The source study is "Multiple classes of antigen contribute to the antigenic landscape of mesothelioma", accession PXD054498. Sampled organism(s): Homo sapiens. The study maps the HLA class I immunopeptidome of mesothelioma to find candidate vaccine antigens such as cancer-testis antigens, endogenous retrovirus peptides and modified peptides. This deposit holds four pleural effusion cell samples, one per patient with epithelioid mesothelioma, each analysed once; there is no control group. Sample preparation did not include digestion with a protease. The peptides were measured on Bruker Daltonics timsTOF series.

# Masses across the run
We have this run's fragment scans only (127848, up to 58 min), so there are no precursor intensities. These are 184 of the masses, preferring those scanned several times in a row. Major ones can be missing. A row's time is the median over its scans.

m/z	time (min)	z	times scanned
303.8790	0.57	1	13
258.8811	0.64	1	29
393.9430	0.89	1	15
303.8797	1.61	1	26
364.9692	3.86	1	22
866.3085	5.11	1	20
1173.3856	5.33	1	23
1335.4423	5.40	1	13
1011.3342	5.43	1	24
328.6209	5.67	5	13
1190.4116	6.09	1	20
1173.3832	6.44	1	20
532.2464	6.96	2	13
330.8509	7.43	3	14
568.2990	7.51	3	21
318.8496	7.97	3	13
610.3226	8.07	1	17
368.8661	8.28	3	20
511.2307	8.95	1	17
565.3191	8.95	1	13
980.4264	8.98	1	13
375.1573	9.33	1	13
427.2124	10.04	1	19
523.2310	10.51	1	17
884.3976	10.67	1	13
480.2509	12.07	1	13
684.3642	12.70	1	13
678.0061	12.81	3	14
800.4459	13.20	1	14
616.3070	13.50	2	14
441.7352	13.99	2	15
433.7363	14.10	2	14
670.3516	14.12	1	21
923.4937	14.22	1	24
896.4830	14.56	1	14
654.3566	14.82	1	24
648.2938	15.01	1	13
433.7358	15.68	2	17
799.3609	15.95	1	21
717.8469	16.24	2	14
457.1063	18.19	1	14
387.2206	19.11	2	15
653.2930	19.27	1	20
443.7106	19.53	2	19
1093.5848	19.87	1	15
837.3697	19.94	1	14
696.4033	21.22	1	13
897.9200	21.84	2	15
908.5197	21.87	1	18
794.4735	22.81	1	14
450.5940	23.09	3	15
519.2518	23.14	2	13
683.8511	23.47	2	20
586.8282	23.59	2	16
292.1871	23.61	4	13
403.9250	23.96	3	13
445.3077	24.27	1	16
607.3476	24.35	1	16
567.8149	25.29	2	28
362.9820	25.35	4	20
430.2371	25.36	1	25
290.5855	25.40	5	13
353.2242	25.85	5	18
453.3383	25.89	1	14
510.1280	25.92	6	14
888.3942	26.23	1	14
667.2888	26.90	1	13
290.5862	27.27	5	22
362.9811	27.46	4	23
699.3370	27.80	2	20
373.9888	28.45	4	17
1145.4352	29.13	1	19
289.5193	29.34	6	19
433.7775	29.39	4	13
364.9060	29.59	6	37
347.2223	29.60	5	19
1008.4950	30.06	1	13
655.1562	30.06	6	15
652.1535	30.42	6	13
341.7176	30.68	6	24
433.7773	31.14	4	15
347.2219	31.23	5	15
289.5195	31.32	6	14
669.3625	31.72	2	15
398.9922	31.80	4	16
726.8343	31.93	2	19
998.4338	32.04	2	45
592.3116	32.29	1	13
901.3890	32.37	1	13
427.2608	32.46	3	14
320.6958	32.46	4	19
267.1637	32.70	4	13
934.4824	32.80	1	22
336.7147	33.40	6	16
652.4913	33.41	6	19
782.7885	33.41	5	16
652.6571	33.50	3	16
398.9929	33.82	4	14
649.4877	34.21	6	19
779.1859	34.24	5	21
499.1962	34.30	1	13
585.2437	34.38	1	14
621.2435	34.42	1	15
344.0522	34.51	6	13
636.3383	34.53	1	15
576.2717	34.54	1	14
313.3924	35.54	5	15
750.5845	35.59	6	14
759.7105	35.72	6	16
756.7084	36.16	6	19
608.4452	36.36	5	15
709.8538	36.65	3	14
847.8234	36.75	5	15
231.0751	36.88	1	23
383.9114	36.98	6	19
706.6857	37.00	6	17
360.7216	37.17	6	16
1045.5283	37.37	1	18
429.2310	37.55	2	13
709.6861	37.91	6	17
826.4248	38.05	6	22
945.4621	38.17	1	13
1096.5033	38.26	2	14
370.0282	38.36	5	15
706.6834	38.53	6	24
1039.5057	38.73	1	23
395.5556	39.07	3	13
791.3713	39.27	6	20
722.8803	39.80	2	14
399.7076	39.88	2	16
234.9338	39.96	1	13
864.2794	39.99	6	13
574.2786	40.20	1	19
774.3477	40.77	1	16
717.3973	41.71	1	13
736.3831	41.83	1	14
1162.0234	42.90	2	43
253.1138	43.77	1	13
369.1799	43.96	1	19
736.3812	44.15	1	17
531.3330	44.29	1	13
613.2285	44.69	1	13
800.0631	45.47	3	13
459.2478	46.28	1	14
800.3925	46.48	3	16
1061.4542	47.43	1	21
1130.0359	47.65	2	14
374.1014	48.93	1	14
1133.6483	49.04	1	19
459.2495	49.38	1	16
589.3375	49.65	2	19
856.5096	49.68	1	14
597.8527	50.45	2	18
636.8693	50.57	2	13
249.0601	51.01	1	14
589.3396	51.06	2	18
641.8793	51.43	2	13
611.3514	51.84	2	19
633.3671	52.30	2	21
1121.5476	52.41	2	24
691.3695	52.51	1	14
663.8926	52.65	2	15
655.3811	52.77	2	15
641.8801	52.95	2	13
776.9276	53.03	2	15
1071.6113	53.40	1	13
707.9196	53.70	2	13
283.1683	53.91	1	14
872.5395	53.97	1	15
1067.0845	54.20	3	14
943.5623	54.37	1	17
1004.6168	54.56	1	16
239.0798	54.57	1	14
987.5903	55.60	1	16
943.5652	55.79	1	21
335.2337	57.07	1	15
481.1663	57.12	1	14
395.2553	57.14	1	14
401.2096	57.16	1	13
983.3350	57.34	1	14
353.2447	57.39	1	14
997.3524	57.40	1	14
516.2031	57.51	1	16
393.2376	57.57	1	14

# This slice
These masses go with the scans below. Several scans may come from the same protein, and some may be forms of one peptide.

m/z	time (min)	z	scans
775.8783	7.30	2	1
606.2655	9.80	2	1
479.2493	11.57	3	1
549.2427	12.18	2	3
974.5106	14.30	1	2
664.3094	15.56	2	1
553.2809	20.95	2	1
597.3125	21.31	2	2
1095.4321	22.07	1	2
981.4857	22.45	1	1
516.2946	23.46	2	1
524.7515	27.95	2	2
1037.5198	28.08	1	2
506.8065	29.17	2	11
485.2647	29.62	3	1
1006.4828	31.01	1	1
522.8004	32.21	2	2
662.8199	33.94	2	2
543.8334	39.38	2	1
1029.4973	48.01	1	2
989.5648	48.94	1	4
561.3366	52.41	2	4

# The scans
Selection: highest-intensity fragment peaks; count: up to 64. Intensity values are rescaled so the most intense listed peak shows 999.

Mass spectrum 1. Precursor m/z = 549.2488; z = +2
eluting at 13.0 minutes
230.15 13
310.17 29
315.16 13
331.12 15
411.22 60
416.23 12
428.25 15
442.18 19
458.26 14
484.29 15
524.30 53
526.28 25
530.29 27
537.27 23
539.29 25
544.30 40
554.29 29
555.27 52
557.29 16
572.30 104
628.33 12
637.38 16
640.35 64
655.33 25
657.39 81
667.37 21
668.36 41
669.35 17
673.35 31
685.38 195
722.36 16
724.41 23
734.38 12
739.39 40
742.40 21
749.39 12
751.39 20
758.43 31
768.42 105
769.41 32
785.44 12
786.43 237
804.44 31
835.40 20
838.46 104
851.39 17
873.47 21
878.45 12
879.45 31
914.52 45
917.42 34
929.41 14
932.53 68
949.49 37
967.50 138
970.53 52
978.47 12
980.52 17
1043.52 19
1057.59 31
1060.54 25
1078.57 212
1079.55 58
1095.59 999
Proposed peptide: no confident match
Seems to contain ions of: KENSIITKY (2+), giving y3+ = 411.22; y4+ = 524.30; b5+ = 572.30; b6+ = 685.38; y6+ = 724.41; b7+ = 786.43; y7+ = 838.46; y8+ = 967.50

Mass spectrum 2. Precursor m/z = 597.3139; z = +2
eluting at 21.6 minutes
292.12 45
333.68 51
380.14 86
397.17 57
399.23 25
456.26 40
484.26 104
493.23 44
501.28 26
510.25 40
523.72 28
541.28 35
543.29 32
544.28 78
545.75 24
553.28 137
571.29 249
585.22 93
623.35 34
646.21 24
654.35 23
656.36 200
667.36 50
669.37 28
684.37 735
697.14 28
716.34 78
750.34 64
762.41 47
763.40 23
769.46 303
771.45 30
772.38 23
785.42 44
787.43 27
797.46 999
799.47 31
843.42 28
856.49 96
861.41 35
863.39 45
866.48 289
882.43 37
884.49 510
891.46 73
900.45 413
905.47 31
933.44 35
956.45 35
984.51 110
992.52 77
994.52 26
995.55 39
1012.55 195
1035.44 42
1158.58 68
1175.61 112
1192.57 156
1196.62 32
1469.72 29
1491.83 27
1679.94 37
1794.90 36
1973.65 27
Proposed peptide: RQQASILSQY
Posterior probability: 0.99
From: Telomerase protein component 1 (TEP1, Q99973)
Peak assignments: b7+ = 797.46; b6+ = 684.37; b8+ = 884.49; a7+ = 769.46; b8-H2O+ = 866.48; b5+ = 571.29; b9+ = 1012.55; b5-H2O+ = 553.28; b4+ = 484.26; a8+ = 856.49; y3+ = 397.17; b6-H2O++ = 333.68; y2-H2O+ = 292.12; y4-NH3+ = 493.23; y4+ = 510.25; a5+ = 543.29; b7++ = 399.23; y7-H2O+ = 763.40
Likely also present: AETEARFGAQL (2+), giving y7+ = 762.41; y8+ = 891.46; b9+ = 933.44; y9+ = 992.52

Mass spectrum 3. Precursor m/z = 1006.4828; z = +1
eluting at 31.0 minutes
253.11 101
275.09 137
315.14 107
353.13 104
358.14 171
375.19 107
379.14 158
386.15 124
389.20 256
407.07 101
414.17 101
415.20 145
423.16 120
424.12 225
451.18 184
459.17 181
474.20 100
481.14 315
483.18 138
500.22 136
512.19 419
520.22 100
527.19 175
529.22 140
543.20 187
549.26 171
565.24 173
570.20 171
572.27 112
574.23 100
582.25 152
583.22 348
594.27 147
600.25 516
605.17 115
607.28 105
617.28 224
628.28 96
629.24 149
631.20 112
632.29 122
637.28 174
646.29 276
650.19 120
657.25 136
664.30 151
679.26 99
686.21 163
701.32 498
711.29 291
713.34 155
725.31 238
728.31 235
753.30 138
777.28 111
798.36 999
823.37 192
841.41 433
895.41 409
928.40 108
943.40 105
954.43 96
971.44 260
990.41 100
Proposed peptide: GEVENAQLF
Posterior probability: 0.95
From: Telomerase protein component 1 (TEP1, Q99973)
Peak assignments: b6+ = 600.25; b8+ = 841.41; b5-NH3+ = 512.19; b6-NH3+ = 583.22; b7-NH3+ = 711.29; b7+ = 728.31; b8-H2O+ = 823.37; b6-H2O+ = 582.25; b5+ = 529.22; a6+ = 572.27

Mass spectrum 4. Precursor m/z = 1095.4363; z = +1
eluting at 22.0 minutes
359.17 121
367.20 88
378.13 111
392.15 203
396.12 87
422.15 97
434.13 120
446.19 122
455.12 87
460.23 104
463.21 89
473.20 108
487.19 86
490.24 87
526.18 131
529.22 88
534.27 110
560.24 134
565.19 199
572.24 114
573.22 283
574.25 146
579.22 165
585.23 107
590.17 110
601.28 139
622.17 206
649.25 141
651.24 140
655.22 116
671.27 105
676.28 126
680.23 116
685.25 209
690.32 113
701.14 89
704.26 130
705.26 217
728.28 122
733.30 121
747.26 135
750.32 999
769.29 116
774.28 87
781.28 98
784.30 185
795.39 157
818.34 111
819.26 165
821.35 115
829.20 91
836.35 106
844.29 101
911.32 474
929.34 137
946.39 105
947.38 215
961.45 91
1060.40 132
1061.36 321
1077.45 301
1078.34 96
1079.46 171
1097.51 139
Proposed peptide: EESPFNNQM
Posterior probability: 0.90
From: Telomerase protein component 1 (TEP1, Q99973)
Peak assignments: y6+ = 750.32; prec-H2O+ = 1077.45; y3+ = 392.15; int. PFNNQ = 601.28; b8-NH3+ = 929.34; int. PFN = 359.17; y6-NH3+ = 733.30; b5-H2O+ = 572.24; b7+ = 818.34; b8+ = 946.39

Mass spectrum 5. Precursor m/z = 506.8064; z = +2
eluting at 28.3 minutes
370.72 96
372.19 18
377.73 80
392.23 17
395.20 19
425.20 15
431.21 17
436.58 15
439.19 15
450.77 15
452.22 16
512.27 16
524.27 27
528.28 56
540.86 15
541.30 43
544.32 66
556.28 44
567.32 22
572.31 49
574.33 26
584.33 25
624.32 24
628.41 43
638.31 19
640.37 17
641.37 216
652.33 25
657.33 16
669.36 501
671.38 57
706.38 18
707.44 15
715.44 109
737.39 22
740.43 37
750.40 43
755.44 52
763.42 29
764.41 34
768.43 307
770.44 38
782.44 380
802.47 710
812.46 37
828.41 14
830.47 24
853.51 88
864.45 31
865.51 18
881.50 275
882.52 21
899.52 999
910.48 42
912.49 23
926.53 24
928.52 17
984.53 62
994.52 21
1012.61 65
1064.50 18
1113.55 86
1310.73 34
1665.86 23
Proposed peptide: LPSSRQLVL
Posterior probability: 0.99
From: DnaJ homolog subfamily C member 13 (DNAJC13, O75165)
Peak assignments: y8+ = 899.52; y7+ = 802.47; b6+ = 669.36; b7+ = 782.44; a6+ = 641.37; y6+ = 715.44; prec+ = 1012.61; int. PSSRQ = 556.28; y5+ = 628.41; b5+ = 541.30; b6-NH3+ = 652.33; int. SRQ = 372.19

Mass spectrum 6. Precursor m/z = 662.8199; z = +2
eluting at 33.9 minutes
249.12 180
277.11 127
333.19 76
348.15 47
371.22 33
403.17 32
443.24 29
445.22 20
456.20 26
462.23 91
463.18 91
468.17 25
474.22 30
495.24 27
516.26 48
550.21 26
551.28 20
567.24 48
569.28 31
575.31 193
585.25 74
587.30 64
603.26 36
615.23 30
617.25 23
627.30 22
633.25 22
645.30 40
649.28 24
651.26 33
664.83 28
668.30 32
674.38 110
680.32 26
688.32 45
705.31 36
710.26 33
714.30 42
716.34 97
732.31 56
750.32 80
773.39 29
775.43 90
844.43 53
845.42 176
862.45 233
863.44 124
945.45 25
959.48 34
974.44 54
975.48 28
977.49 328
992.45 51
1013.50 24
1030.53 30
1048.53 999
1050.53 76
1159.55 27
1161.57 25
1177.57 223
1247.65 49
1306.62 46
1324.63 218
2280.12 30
Proposed peptide: FEADSTVIEKW
Posterior probability: 0.99
From: Utrophin (UTRN, P46939)
Peak assignments: y9+ = 1048.53; y8+ = 977.49; y7+ = 862.45; y10+ = 1177.57; prec+ = 1324.63; y4+ = 575.31; a2+ = 249.12; b2+ = 277.11; y7+ isotope = 863.44; y5+ = 674.38; y3+ = 462.23; b4+ = 463.18; y6+ = 775.43; b7+ = 750.32; y2+ = 333.19; b7-H2O+ = 732.31; b9-H2O+ = 974.44; y7-H2O+ = 844.43; b9+ = 992.45; y9-NH3++ = 516.26; b3+ = 348.15; y8-H2O+ = 959.48; b6+ = 651.26; y9-H2O+ = 1030.53; y10-H2O+ = 1159.55; b5+ = 550.21; b6-H2O+ = 633.25

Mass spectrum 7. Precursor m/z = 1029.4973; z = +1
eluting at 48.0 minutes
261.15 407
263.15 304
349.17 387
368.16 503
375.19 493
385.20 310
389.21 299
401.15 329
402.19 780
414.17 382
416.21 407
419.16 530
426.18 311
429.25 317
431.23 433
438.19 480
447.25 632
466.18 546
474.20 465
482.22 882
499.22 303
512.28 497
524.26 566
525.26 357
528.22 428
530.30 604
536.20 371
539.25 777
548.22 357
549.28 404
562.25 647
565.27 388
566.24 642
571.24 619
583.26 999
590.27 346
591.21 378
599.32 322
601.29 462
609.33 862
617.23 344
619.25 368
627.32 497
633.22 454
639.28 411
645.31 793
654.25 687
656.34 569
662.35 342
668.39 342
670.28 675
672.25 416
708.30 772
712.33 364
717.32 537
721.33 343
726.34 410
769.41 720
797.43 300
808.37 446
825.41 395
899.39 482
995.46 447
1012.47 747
Proposed peptide: LFVSTNYW
Posterior probability: 0.99
From: Protein unc-93 homolog B1 (UNC93B1, Q9H1C4)
Peak assignments: y4+ = 583.26; y3+ = 482.22; b6-NH3+ = 645.31; int. VSTN = 402.19; prec-NH3+ = 1012.47; y5+ = 670.28; y4-NH3+ = 566.24; b4+ = 447.25; b5-H2O+ = 530.30; int. STNY = 466.18; y2+ = 368.16; y7-NH3+ = 899.39; b7-NH3+ = 808.37; b2+ = 261.15; b7+ = 825.41; b6+ = 662.35; b4-H2O+ = 429.25

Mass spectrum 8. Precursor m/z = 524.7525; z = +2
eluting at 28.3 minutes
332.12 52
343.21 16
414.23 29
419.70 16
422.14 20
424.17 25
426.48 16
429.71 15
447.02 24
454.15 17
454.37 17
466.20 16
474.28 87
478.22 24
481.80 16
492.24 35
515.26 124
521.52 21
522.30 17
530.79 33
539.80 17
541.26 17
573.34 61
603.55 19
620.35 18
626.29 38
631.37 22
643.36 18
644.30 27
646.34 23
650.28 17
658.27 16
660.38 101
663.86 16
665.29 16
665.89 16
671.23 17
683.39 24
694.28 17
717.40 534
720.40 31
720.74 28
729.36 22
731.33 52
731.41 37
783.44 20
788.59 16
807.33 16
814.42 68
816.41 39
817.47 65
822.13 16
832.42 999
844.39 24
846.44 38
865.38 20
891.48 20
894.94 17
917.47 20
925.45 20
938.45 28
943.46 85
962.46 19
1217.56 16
Proposed peptide: SEDGSVRLW
Posterior probability: 0.90
Alternatives: SEDGSVRIW (0.05)
From: Telomerase protein component 1 (TEP1, Q99973) (or a close relative)
Peak assignments for the leading candidate: y7+ = 832.42; y6+ = 717.40; y5+ = 660.38; y3+ = 474.28; y8-H2O+ = 943.46; y7-H2O+ = 814.42; y4+ = 573.34; b7+ = 731.33; y5-NH3+ = 643.36; int. SVR = 343.21

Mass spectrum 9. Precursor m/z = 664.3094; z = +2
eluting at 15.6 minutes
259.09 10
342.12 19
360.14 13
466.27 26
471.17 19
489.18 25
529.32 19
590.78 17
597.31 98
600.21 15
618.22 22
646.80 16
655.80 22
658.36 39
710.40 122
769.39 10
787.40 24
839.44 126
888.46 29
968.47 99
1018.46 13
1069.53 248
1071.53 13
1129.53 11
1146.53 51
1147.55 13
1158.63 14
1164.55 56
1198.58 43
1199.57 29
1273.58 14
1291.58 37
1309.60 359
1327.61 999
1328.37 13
Proposed peptide: EETEELMRKY
Posterior probability: 0.99
From: Utrophin (UTRN, P46939)
Peak assignments: prec+ = 1327.61; y8+ = 1069.53; y6+ = 839.44; y5+ = 710.40; y7+ = 968.47; y4+ = 597.31; b9+ = 1146.53; y9+ = 1198.58; y3+ = 466.27; b4+ = 489.18; prec-NH3++ = 655.80; b5+ = 618.22; b4-H2O+ = 471.17; int. LMRK = 529.32; b3-H2O+ = 342.12; y9-H2O++ = 590.78; b5-H2O+ = 600.21; b3+ = 360.14; b8+ = 1018.46; b9+ isotope = 1147.55; b9-NH3+ = 1129.53; b2+ = 259.09

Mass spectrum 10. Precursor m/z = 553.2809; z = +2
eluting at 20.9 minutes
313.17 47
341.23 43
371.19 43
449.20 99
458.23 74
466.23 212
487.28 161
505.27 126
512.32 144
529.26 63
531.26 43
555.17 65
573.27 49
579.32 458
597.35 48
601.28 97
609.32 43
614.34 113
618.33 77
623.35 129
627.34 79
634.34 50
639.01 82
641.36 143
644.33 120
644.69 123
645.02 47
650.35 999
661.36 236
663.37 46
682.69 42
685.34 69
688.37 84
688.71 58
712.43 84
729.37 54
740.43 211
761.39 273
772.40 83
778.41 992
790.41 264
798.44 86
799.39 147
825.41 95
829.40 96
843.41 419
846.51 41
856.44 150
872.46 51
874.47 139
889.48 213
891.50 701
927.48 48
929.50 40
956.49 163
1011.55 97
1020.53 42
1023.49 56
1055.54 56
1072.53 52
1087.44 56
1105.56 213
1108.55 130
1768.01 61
Proposed peptide: SEVEGVKNIM
Posterior probability: 0.99
From: Vesicle-associated membrane protein 8 (VAMP8, Q9BV40)
Peak assignments: b8+ = 843.41; y7+ = 790.41; y6+ = 661.36; prec+ = 1105.56; y8+ = 889.48; b9+ = 956.49; y4+ = 505.27; y6-NH3+ = 644.33; b6+ = 601.28; b8-H2O+ = 825.41; y7-H2O+ = 772.40; b7+ = 729.37; y8-NH3+ = 872.46

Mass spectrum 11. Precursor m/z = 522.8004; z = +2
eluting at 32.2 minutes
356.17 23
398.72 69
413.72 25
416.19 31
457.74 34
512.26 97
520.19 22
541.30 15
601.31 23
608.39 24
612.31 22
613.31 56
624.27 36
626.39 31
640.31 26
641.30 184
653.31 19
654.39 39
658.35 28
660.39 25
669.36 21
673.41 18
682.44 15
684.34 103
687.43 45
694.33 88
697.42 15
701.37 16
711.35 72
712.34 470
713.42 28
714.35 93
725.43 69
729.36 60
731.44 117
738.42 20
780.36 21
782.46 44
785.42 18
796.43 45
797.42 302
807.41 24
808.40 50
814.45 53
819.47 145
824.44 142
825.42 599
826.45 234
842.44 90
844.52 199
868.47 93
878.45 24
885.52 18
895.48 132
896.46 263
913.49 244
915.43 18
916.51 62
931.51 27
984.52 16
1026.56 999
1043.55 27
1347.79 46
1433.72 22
Proposed peptide: AELARIATSL
Posterior probability: 0.99
From: Perilipin-3 (PLIN3, O60664)
Peak assignments: b9-NH3+ = 896.46; b9+ = 913.49; b8+ = 826.45; y8+ = 844.52; b9-H2O+ = 895.48; y7+ = 731.44; b7+ = 725.43; b6+ = 654.39; a6+ = 626.39; y7-H2O+ = 713.42; y6+ = 660.39; b5+ = 541.30; a7+ = 697.42

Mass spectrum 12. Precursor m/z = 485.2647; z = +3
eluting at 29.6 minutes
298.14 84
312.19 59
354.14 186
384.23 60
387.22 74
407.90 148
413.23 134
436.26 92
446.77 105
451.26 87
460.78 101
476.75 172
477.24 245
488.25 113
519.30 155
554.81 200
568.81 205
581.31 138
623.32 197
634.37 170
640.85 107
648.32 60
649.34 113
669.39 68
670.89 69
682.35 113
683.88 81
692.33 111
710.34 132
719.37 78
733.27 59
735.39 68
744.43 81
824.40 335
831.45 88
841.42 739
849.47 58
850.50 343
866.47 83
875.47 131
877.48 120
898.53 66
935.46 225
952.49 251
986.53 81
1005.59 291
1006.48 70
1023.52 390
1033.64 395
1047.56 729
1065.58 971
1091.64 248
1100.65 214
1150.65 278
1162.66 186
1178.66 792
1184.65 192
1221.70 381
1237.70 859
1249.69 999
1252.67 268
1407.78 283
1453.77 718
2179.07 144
Proposed peptide: SEHRLSNKLLAW
Posterior probability: 0.99
From: Prostate tumor-overexpressed gene 1 protein (PTOV1, Q86YD1)
Peak assignments: b11+ = 1249.69; b9+ = 1065.58; y10+ = 1237.70; b10+ = 1178.66; b9-H2O+ = 1047.56; prec+ = 1453.77; a11+ = 1221.70; b7+ = 824.40; a10+ = 1150.65; b8+ = 952.49; b8-NH3+ = 935.46; y9+ = 1100.65; b5+ = 623.32; b3+ = 354.14; b8++ = 476.75; b10-NH3++ = 581.31; b6+ = 710.34; a6+ = 682.35; b6-H2O+ = 692.33; y7+ = 831.45; y11++ = 683.88; y6+ = 744.43

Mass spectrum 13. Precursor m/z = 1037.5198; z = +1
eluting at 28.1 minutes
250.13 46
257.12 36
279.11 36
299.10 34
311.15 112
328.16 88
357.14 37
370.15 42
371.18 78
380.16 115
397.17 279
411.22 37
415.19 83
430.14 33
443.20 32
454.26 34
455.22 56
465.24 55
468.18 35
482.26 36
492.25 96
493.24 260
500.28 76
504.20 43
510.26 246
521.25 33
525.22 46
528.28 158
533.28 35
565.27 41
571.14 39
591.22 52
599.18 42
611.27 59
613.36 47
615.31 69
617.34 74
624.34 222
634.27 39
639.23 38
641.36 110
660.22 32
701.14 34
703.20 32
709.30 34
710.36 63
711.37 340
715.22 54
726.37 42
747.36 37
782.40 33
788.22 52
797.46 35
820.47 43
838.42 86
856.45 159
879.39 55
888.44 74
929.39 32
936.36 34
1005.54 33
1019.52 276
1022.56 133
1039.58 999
Against scan 2, this peptide measures about 156.10 Da lighter. Recurring here: scan 2's y3+ and y4+. Moved by the same mass: scan 2's b4+ to 328.16 (b3+ here), b5+ to 415.19 (b4+ here), b6+ to 528.28 (b5+ here), b7+ to 641.36 (b6+ here), b9+ to 856.45 (b8+ here).
Proposed peptide: QQASILSQY
Posterior probability: 0.95
From: Telomerase protein component 1 (TEP1, Q99973)
Peak assignments: b7-NH3+ = 711.37; y3+ = 397.17; prec-H2O+ = 1019.52; y4-NH3+ = 493.24; y4+ = 510.26; b6-NH3+ = 624.34; b8+ = 856.45; b5+ = 528.28; b6+ = 641.36; y4-H2O+ = 492.25; b3+ = 328.16; b8-H2O+ = 838.42; b4+ = 415.19; a5+ = 500.28; y6+ = 710.36; a6+ = 613.36; b2+ = 257.12

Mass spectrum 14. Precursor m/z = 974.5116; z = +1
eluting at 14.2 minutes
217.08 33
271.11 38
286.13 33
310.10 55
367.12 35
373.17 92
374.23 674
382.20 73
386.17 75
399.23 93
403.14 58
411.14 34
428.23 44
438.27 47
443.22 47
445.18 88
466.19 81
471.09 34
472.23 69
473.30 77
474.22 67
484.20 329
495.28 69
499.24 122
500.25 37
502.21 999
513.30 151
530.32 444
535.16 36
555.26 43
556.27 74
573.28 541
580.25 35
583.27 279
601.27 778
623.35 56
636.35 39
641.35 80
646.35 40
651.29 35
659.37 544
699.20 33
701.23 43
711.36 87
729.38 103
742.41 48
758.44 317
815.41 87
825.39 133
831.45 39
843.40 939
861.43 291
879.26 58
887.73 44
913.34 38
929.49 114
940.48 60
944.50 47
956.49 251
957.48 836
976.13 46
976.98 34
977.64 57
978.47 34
Relative to scan 10, this peptide measures about 131.04 Da lighter. The peaks in common include that scan's b6+, b7+ and b8+. Moved by the same mass: scan 10's y4+ to 374.23 (y3+ here), y6+ to 530.32 (y5+ here), y7+ to 659.37 (y6+ here), y8+ to 758.44 (y7+ here).
Proposed peptide: SEVEGVKNI
Posterior probability: 0.99
From: Vesicle-associated membrane protein 8 (VAMP8, Q9BV40)
Peak assignments: b5+ = 502.21; b8+ = 843.40; prec-NH3+ = 957.48; b6+ = 601.27; y3+ = 374.23; y6+ = 659.37; a6+ = 573.28; y5+ = 530.32; b5-H2O+ = 484.20; y7+ = 758.44; b6-H2O+ = 583.27; prec-H2O+ = 956.49; y5-NH3+ = 513.30; b8-H2O+ = 825.39; b7+ = 729.38; int. GVKN = 399.23; b4+ = 445.18; a8+ = 815.41; b7-H2O+ = 711.36; y6-H2O+ = 641.35; y4+ = 473.30; a5+ = 474.22; int. VEG = 286.13; b2+ = 217.08

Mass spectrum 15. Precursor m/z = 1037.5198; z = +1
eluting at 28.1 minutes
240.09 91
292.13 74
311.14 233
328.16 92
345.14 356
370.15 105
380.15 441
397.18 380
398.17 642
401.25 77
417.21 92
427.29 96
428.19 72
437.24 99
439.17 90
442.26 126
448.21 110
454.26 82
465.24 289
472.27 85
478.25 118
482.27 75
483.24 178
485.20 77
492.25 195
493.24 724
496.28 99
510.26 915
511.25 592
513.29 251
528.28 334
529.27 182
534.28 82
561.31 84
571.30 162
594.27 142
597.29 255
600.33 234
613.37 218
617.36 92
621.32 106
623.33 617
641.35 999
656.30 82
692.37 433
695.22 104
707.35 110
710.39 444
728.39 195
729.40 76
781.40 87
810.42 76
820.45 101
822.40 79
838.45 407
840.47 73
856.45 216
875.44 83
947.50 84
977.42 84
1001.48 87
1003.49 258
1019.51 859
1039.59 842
Same precursor as scan 13 and at about the same time. Shared peaks include scan 13's b3+, b5+, b6+, b8+, y3+ and y4+.
Proposed peptide: QQASILSQY
Posterior probability: 0.55
Alternatives: AQNITISQY (0.40)
From: Telomerase protein component 1 (TEP1, Q99973), if the peptide is right
Peak assignments for the leading candidate: b6+ = 641.35; y4+ = 510.26; prec-H2O+ = 1019.51; y4-NH3+ = 493.24; b4-NH3+ = 398.17; y5+ = 623.33; b5-NH3+ = 511.25; y6+ = 710.39; y6-H2O+ = 692.37; b8-H2O+ = 838.45; y3+ = 397.18; b5+ = 528.28; a6+ = 613.37; b8+ = 856.45; y4-H2O+ = 492.25; b7+ = 728.39; int. ILSQ = 442.26; b3+ = 328.16; y7+ = 781.40; b7+ isotope = 729.40; y2-H2O+ = 292.13

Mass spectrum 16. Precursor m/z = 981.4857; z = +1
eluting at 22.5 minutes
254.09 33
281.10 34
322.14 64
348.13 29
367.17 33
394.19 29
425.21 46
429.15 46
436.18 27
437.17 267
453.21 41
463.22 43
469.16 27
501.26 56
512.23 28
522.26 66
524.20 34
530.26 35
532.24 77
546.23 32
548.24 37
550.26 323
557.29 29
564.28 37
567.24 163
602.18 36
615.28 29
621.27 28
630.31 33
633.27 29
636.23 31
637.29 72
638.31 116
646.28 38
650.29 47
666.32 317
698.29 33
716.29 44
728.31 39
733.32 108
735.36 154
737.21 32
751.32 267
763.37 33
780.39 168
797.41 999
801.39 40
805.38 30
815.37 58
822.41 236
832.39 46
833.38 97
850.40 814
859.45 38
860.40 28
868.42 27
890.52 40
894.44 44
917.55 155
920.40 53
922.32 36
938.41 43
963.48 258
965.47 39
Proposed peptide: SPHDISNVL
Posterior probability: 0.99
From: Rho GTPase-activating protein 45 (ARHGAP45, Q92619)
Peak assignments: y7+ = 797.41; b8+ = 850.40; b5+ = 550.26; b4+ = 437.17; b7+ = 751.32; prec-H2O+ = 963.48; a8+ = 822.41; y7-NH3+ = 780.39; b7-H2O+ = 733.32; b8-NH3+ = 833.38; b5-H2O+ = 532.24; b6+ = 637.29; a5+ = 522.26; b3+ = 322.14; b8-H2O+ = 832.39; y8+ = 894.44; int. HDIS = 453.21

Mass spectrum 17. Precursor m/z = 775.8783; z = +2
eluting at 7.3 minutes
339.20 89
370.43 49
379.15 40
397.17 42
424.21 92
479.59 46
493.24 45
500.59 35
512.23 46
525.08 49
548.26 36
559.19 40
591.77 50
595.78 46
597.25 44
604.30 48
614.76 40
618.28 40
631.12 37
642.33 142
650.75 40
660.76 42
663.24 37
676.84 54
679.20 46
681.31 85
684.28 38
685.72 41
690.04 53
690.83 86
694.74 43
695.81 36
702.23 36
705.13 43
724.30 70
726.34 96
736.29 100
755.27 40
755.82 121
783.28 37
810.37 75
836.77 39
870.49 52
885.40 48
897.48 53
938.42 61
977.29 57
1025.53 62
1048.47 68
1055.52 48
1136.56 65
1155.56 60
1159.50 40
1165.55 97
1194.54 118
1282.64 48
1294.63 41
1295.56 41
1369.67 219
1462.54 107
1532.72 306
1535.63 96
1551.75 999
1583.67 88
Proposed peptide: VASVQQQRQEQSY
Posterior probability: 0.99
From: Perilipin-3 (PLIN3, O60664)
Peak assignments: b12+ = 1369.67; y9+ = 1194.54; y12++ = 726.34; b4-H2O+ = 339.20; y11++ = 690.83; y6+ = 810.37; y8-H2O+ = 1048.47; b10-H2O+ = 1136.56; b9+ = 1025.53; y7+ = 938.42; b12-NH3++ = 676.84; b8+ = 897.48; b11+ = 1282.64; y3+ = 397.17; y3-H2O+ = 379.15

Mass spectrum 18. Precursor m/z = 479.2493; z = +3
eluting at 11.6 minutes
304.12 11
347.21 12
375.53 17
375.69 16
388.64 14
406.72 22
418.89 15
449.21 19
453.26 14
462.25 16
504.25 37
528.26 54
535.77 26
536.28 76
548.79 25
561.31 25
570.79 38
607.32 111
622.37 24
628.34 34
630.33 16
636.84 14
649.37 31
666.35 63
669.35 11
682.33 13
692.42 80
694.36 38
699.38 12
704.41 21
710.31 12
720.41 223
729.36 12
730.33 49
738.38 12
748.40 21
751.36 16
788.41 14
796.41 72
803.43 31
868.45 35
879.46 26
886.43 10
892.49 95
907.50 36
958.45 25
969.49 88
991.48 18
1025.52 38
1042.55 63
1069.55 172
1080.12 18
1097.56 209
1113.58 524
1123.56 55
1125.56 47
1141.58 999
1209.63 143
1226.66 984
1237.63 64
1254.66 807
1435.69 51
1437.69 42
Proposed peptide: RFKEHRDTALY
Posterior probability: 0.98
From: Tuberin (TSC2, P49815)
Peak assignments: b9+ = 1141.58; a10+ = 1226.66; b10+ = 1254.66; a9+ = 1113.58; b7+ = 969.49; b10-NH3+ = 1237.63; b9-H2O+ = 1123.56; b8++ = 535.77; b4+ = 561.31; y6+ = 738.38

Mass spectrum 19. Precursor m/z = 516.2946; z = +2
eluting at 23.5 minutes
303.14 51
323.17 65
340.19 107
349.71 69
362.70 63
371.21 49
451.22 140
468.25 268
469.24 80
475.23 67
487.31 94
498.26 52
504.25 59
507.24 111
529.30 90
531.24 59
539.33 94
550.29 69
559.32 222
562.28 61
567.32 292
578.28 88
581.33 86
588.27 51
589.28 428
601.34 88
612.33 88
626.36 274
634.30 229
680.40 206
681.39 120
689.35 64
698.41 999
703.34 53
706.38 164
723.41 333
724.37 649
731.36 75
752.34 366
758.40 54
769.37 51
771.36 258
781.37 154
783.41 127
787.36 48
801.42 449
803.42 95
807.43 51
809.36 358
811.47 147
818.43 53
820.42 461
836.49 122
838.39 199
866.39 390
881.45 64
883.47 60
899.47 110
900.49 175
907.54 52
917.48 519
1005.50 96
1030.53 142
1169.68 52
Proposed peptide: GYLPNKQVL
Posterior probability: 0.99
From: GTP cyclohydrolase 1 (GCH1, P30793)
Peak assignments: y6+ = 698.41; b7+ = 801.42; int. PNKQV = 567.32; int. PNKQ = 468.25; b8+ = 900.49; y7+ = 811.47; b7-H2O+ = 783.41; y6-NH3+ = 681.39; int. PNK = 340.19; y4+ = 487.31; y5+ = 601.34; y6++ = 349.71; b8-NH3+ = 883.47

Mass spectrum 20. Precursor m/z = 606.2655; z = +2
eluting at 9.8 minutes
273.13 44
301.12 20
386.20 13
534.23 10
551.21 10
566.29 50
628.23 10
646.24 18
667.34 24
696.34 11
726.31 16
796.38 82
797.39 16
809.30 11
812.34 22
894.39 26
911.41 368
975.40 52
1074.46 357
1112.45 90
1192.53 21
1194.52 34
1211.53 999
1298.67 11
Proposed peptide: HYDETYREV
Posterior probability: 0.99
From: Protein unc-93 homolog B1 (UNC93B1, Q9H1C4)
Peak assignments: prec+ = 1211.53; y7+ = 911.41; y8+ = 1074.46; y6+ = 796.38; y4+ = 566.29; a2+ = 273.13; y7-NH3+ = 894.39; y5+ = 667.34; b2+ = 301.12; b5+ = 646.24; y6+ isotope = 797.39; y3-NH3+ = 386.20; b6+ = 809.30; b5-H2O+ = 628.23

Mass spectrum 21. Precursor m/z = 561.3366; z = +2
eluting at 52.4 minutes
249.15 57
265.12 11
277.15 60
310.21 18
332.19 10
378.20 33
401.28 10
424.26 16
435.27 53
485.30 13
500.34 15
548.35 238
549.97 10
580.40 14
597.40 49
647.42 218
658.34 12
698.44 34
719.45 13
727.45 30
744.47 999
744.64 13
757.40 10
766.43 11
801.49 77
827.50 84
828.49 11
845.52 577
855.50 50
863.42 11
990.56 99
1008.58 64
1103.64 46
Proposed peptide: LYTPVLIRF
Posterior probability: 0.99
From: Protein unc-93 homolog B1 (UNC93B1, Q9H1C4)
Peak assignments: y6+ = 744.47; y7+ = 845.52; y4+ = 548.35; y5+ = 647.42; y8-H2O+ = 990.56; y7-H2O+ = 827.50; y8+ = 1008.58; b2+ = 277.15; a2+ = 249.15; y3+ = 435.27; b3+ = 378.20; y6-NH3+ = 727.45; int. PVL = 310.21; y7-NH3+ = 828.49; int. YT = 265.12

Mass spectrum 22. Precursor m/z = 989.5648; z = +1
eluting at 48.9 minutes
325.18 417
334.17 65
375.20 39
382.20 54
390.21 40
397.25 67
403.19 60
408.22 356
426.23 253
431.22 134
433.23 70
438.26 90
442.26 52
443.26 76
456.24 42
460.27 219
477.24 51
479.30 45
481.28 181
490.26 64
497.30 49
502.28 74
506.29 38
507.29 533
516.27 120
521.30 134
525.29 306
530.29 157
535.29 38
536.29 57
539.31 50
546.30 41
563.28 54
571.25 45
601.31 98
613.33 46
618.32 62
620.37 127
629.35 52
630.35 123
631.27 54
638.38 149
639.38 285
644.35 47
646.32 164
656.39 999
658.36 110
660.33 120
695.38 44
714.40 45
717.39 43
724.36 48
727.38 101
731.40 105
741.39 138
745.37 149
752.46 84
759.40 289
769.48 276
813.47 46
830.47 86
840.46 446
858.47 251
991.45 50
Proposed peptide: GYLPVQTVL
Posterior probability: 0.99
From: Utrophin (UTRN, P46939) (or a close relative)
Peak assignments: y6+ = 656.39; b8-H2O+ = 840.46; int. PVQ = 325.18; int. PVQTV = 525.29; b7+ = 759.40; y6-NH3+ = 639.38; y7+ = 769.48; int. PVQT = 426.23; b8+ = 858.47; y4+ = 460.27; b5+ = 530.29; y6-H2O+ = 638.38; b7-H2O+ = 741.39; b4+ = 431.22; a6+ = 630.35; b6+ = 658.36; a7+ = 731.40; int. LPVQ = 438.26; a8+ = 830.47; y7-NH3+ = 752.46; b3+ = 334.17; y4-H2O+ = 442.26

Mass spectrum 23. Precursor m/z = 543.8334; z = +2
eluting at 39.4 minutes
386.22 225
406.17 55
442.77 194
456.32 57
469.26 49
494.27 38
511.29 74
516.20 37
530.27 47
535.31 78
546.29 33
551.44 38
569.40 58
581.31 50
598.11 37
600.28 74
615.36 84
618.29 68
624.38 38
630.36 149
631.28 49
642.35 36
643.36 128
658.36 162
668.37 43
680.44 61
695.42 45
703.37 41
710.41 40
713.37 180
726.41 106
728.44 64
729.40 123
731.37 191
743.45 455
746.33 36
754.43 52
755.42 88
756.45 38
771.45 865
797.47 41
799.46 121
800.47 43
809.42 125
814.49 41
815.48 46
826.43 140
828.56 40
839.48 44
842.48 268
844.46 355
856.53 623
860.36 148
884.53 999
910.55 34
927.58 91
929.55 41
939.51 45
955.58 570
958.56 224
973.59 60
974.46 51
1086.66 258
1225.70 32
Proposed peptide: KPREFLIAL
Posterior probability: 0.99
From: DnaJ homolog subfamily C member 13 (DNAJC13, O75165)
Peak assignments: b7+ = 884.53; b6+ = 771.45; a7+ = 856.53; b8+ = 955.58; a6+ = 743.45; y7-NH3+ = 844.46; prec+ = 1086.66; b6++ = 386.22; y8+ = 958.56; b7++ = 442.77; b5+ = 658.36; a5+ = 630.36; int. PREFL = 643.36; a8+ = 927.58; prec-NH3++ = 535.31; b4+ = 511.29; b6-NH3+ = 754.43; int. PREF = 530.27; b4-NH3+ = 494.27; int. REFL = 546.29

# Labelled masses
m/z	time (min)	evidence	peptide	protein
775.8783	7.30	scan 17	VASVQQQRQEQSY	PLIN3
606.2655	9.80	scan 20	HYDETYREV	UNC93B1
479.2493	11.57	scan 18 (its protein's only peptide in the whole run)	RFKEHRDTALY	TSC2 (rests on one peptide)
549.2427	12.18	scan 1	unassigned	-
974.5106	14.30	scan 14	SEVEGVKNI	VAMP8
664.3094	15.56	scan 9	EETEELMRKY	UTRN
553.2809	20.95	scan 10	SEVEGVKNIM	VAMP8
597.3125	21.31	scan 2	RQQASILSQY	TEP1
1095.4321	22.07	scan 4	EESPFNNQM	TEP1
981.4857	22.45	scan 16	SPHDISNVL	ARHGAP45
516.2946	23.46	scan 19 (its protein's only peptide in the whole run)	GYLPNKQVL	GCH1 (rests on one peptide)
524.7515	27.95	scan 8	SEDGSVRLW	TEP1 (or a close relative)
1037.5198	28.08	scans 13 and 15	QQASILSQY	TEP1
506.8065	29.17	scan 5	LPSSRQLVL	DNAJC13
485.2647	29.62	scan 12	SEHRLSNKLLAW	PTOV1
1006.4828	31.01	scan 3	GEVENAQLF	TEP1
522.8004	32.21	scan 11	AELARIATSL	PLIN3
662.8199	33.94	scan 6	FEADSTVIEKW	UTRN
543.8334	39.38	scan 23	KPREFLIAL	DNAJC13
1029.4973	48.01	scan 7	LFVSTNYW	UNC93B1
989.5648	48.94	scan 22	GYLPVQTVL	UTRN (or a close relative)
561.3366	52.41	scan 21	LYTPVLIRF	UNC93B1

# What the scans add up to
- Scans 2, 3, 4, 8 and 13: 5 peptides of Telomerase protein component 1 (TEP1, Q99973). These scans cover residues 961-969, 1342-1350, 1611-1620 and 2257-2265 of its 2627 residues. 1 of the peptides could also come from a close relative. Scan 15 may belong here too.
- Scans 5 and 23: 2 peptides of DnaJ homolog subfamily C member 13 (DNAJC13, O75165). These scans cover residues 1826-1834 and 1998-2006 of its 2243 residues.
- Scans 6, 9 and 22: 3 peptides of Utrophin (UTRN, P46939). These scans cover residues 1021-1031, 2346-2355 and 3150-3158 of its 3433 residues. 1 of the peptides could also come from a close relative.
- Scans 7, 20 and 21: 3 peptides of Protein unc-93 homolog B1 (UNC93B1, Q9H1C4). These scans cover residues 89-97, 124-132 and 148-155 of its 597 residues.
- Scans 10 and 14: 2 peptides of Vesicle-associated membrane protein 8 (VAMP8, Q9BV40). These scans cover residues 18-27 of its 100 residues.
- Scans 11 and 17: 2 peptides of Perilipin-3 (PLIN3, O60664). These scans cover residues 209-218 and 223-235 of its 434 residues.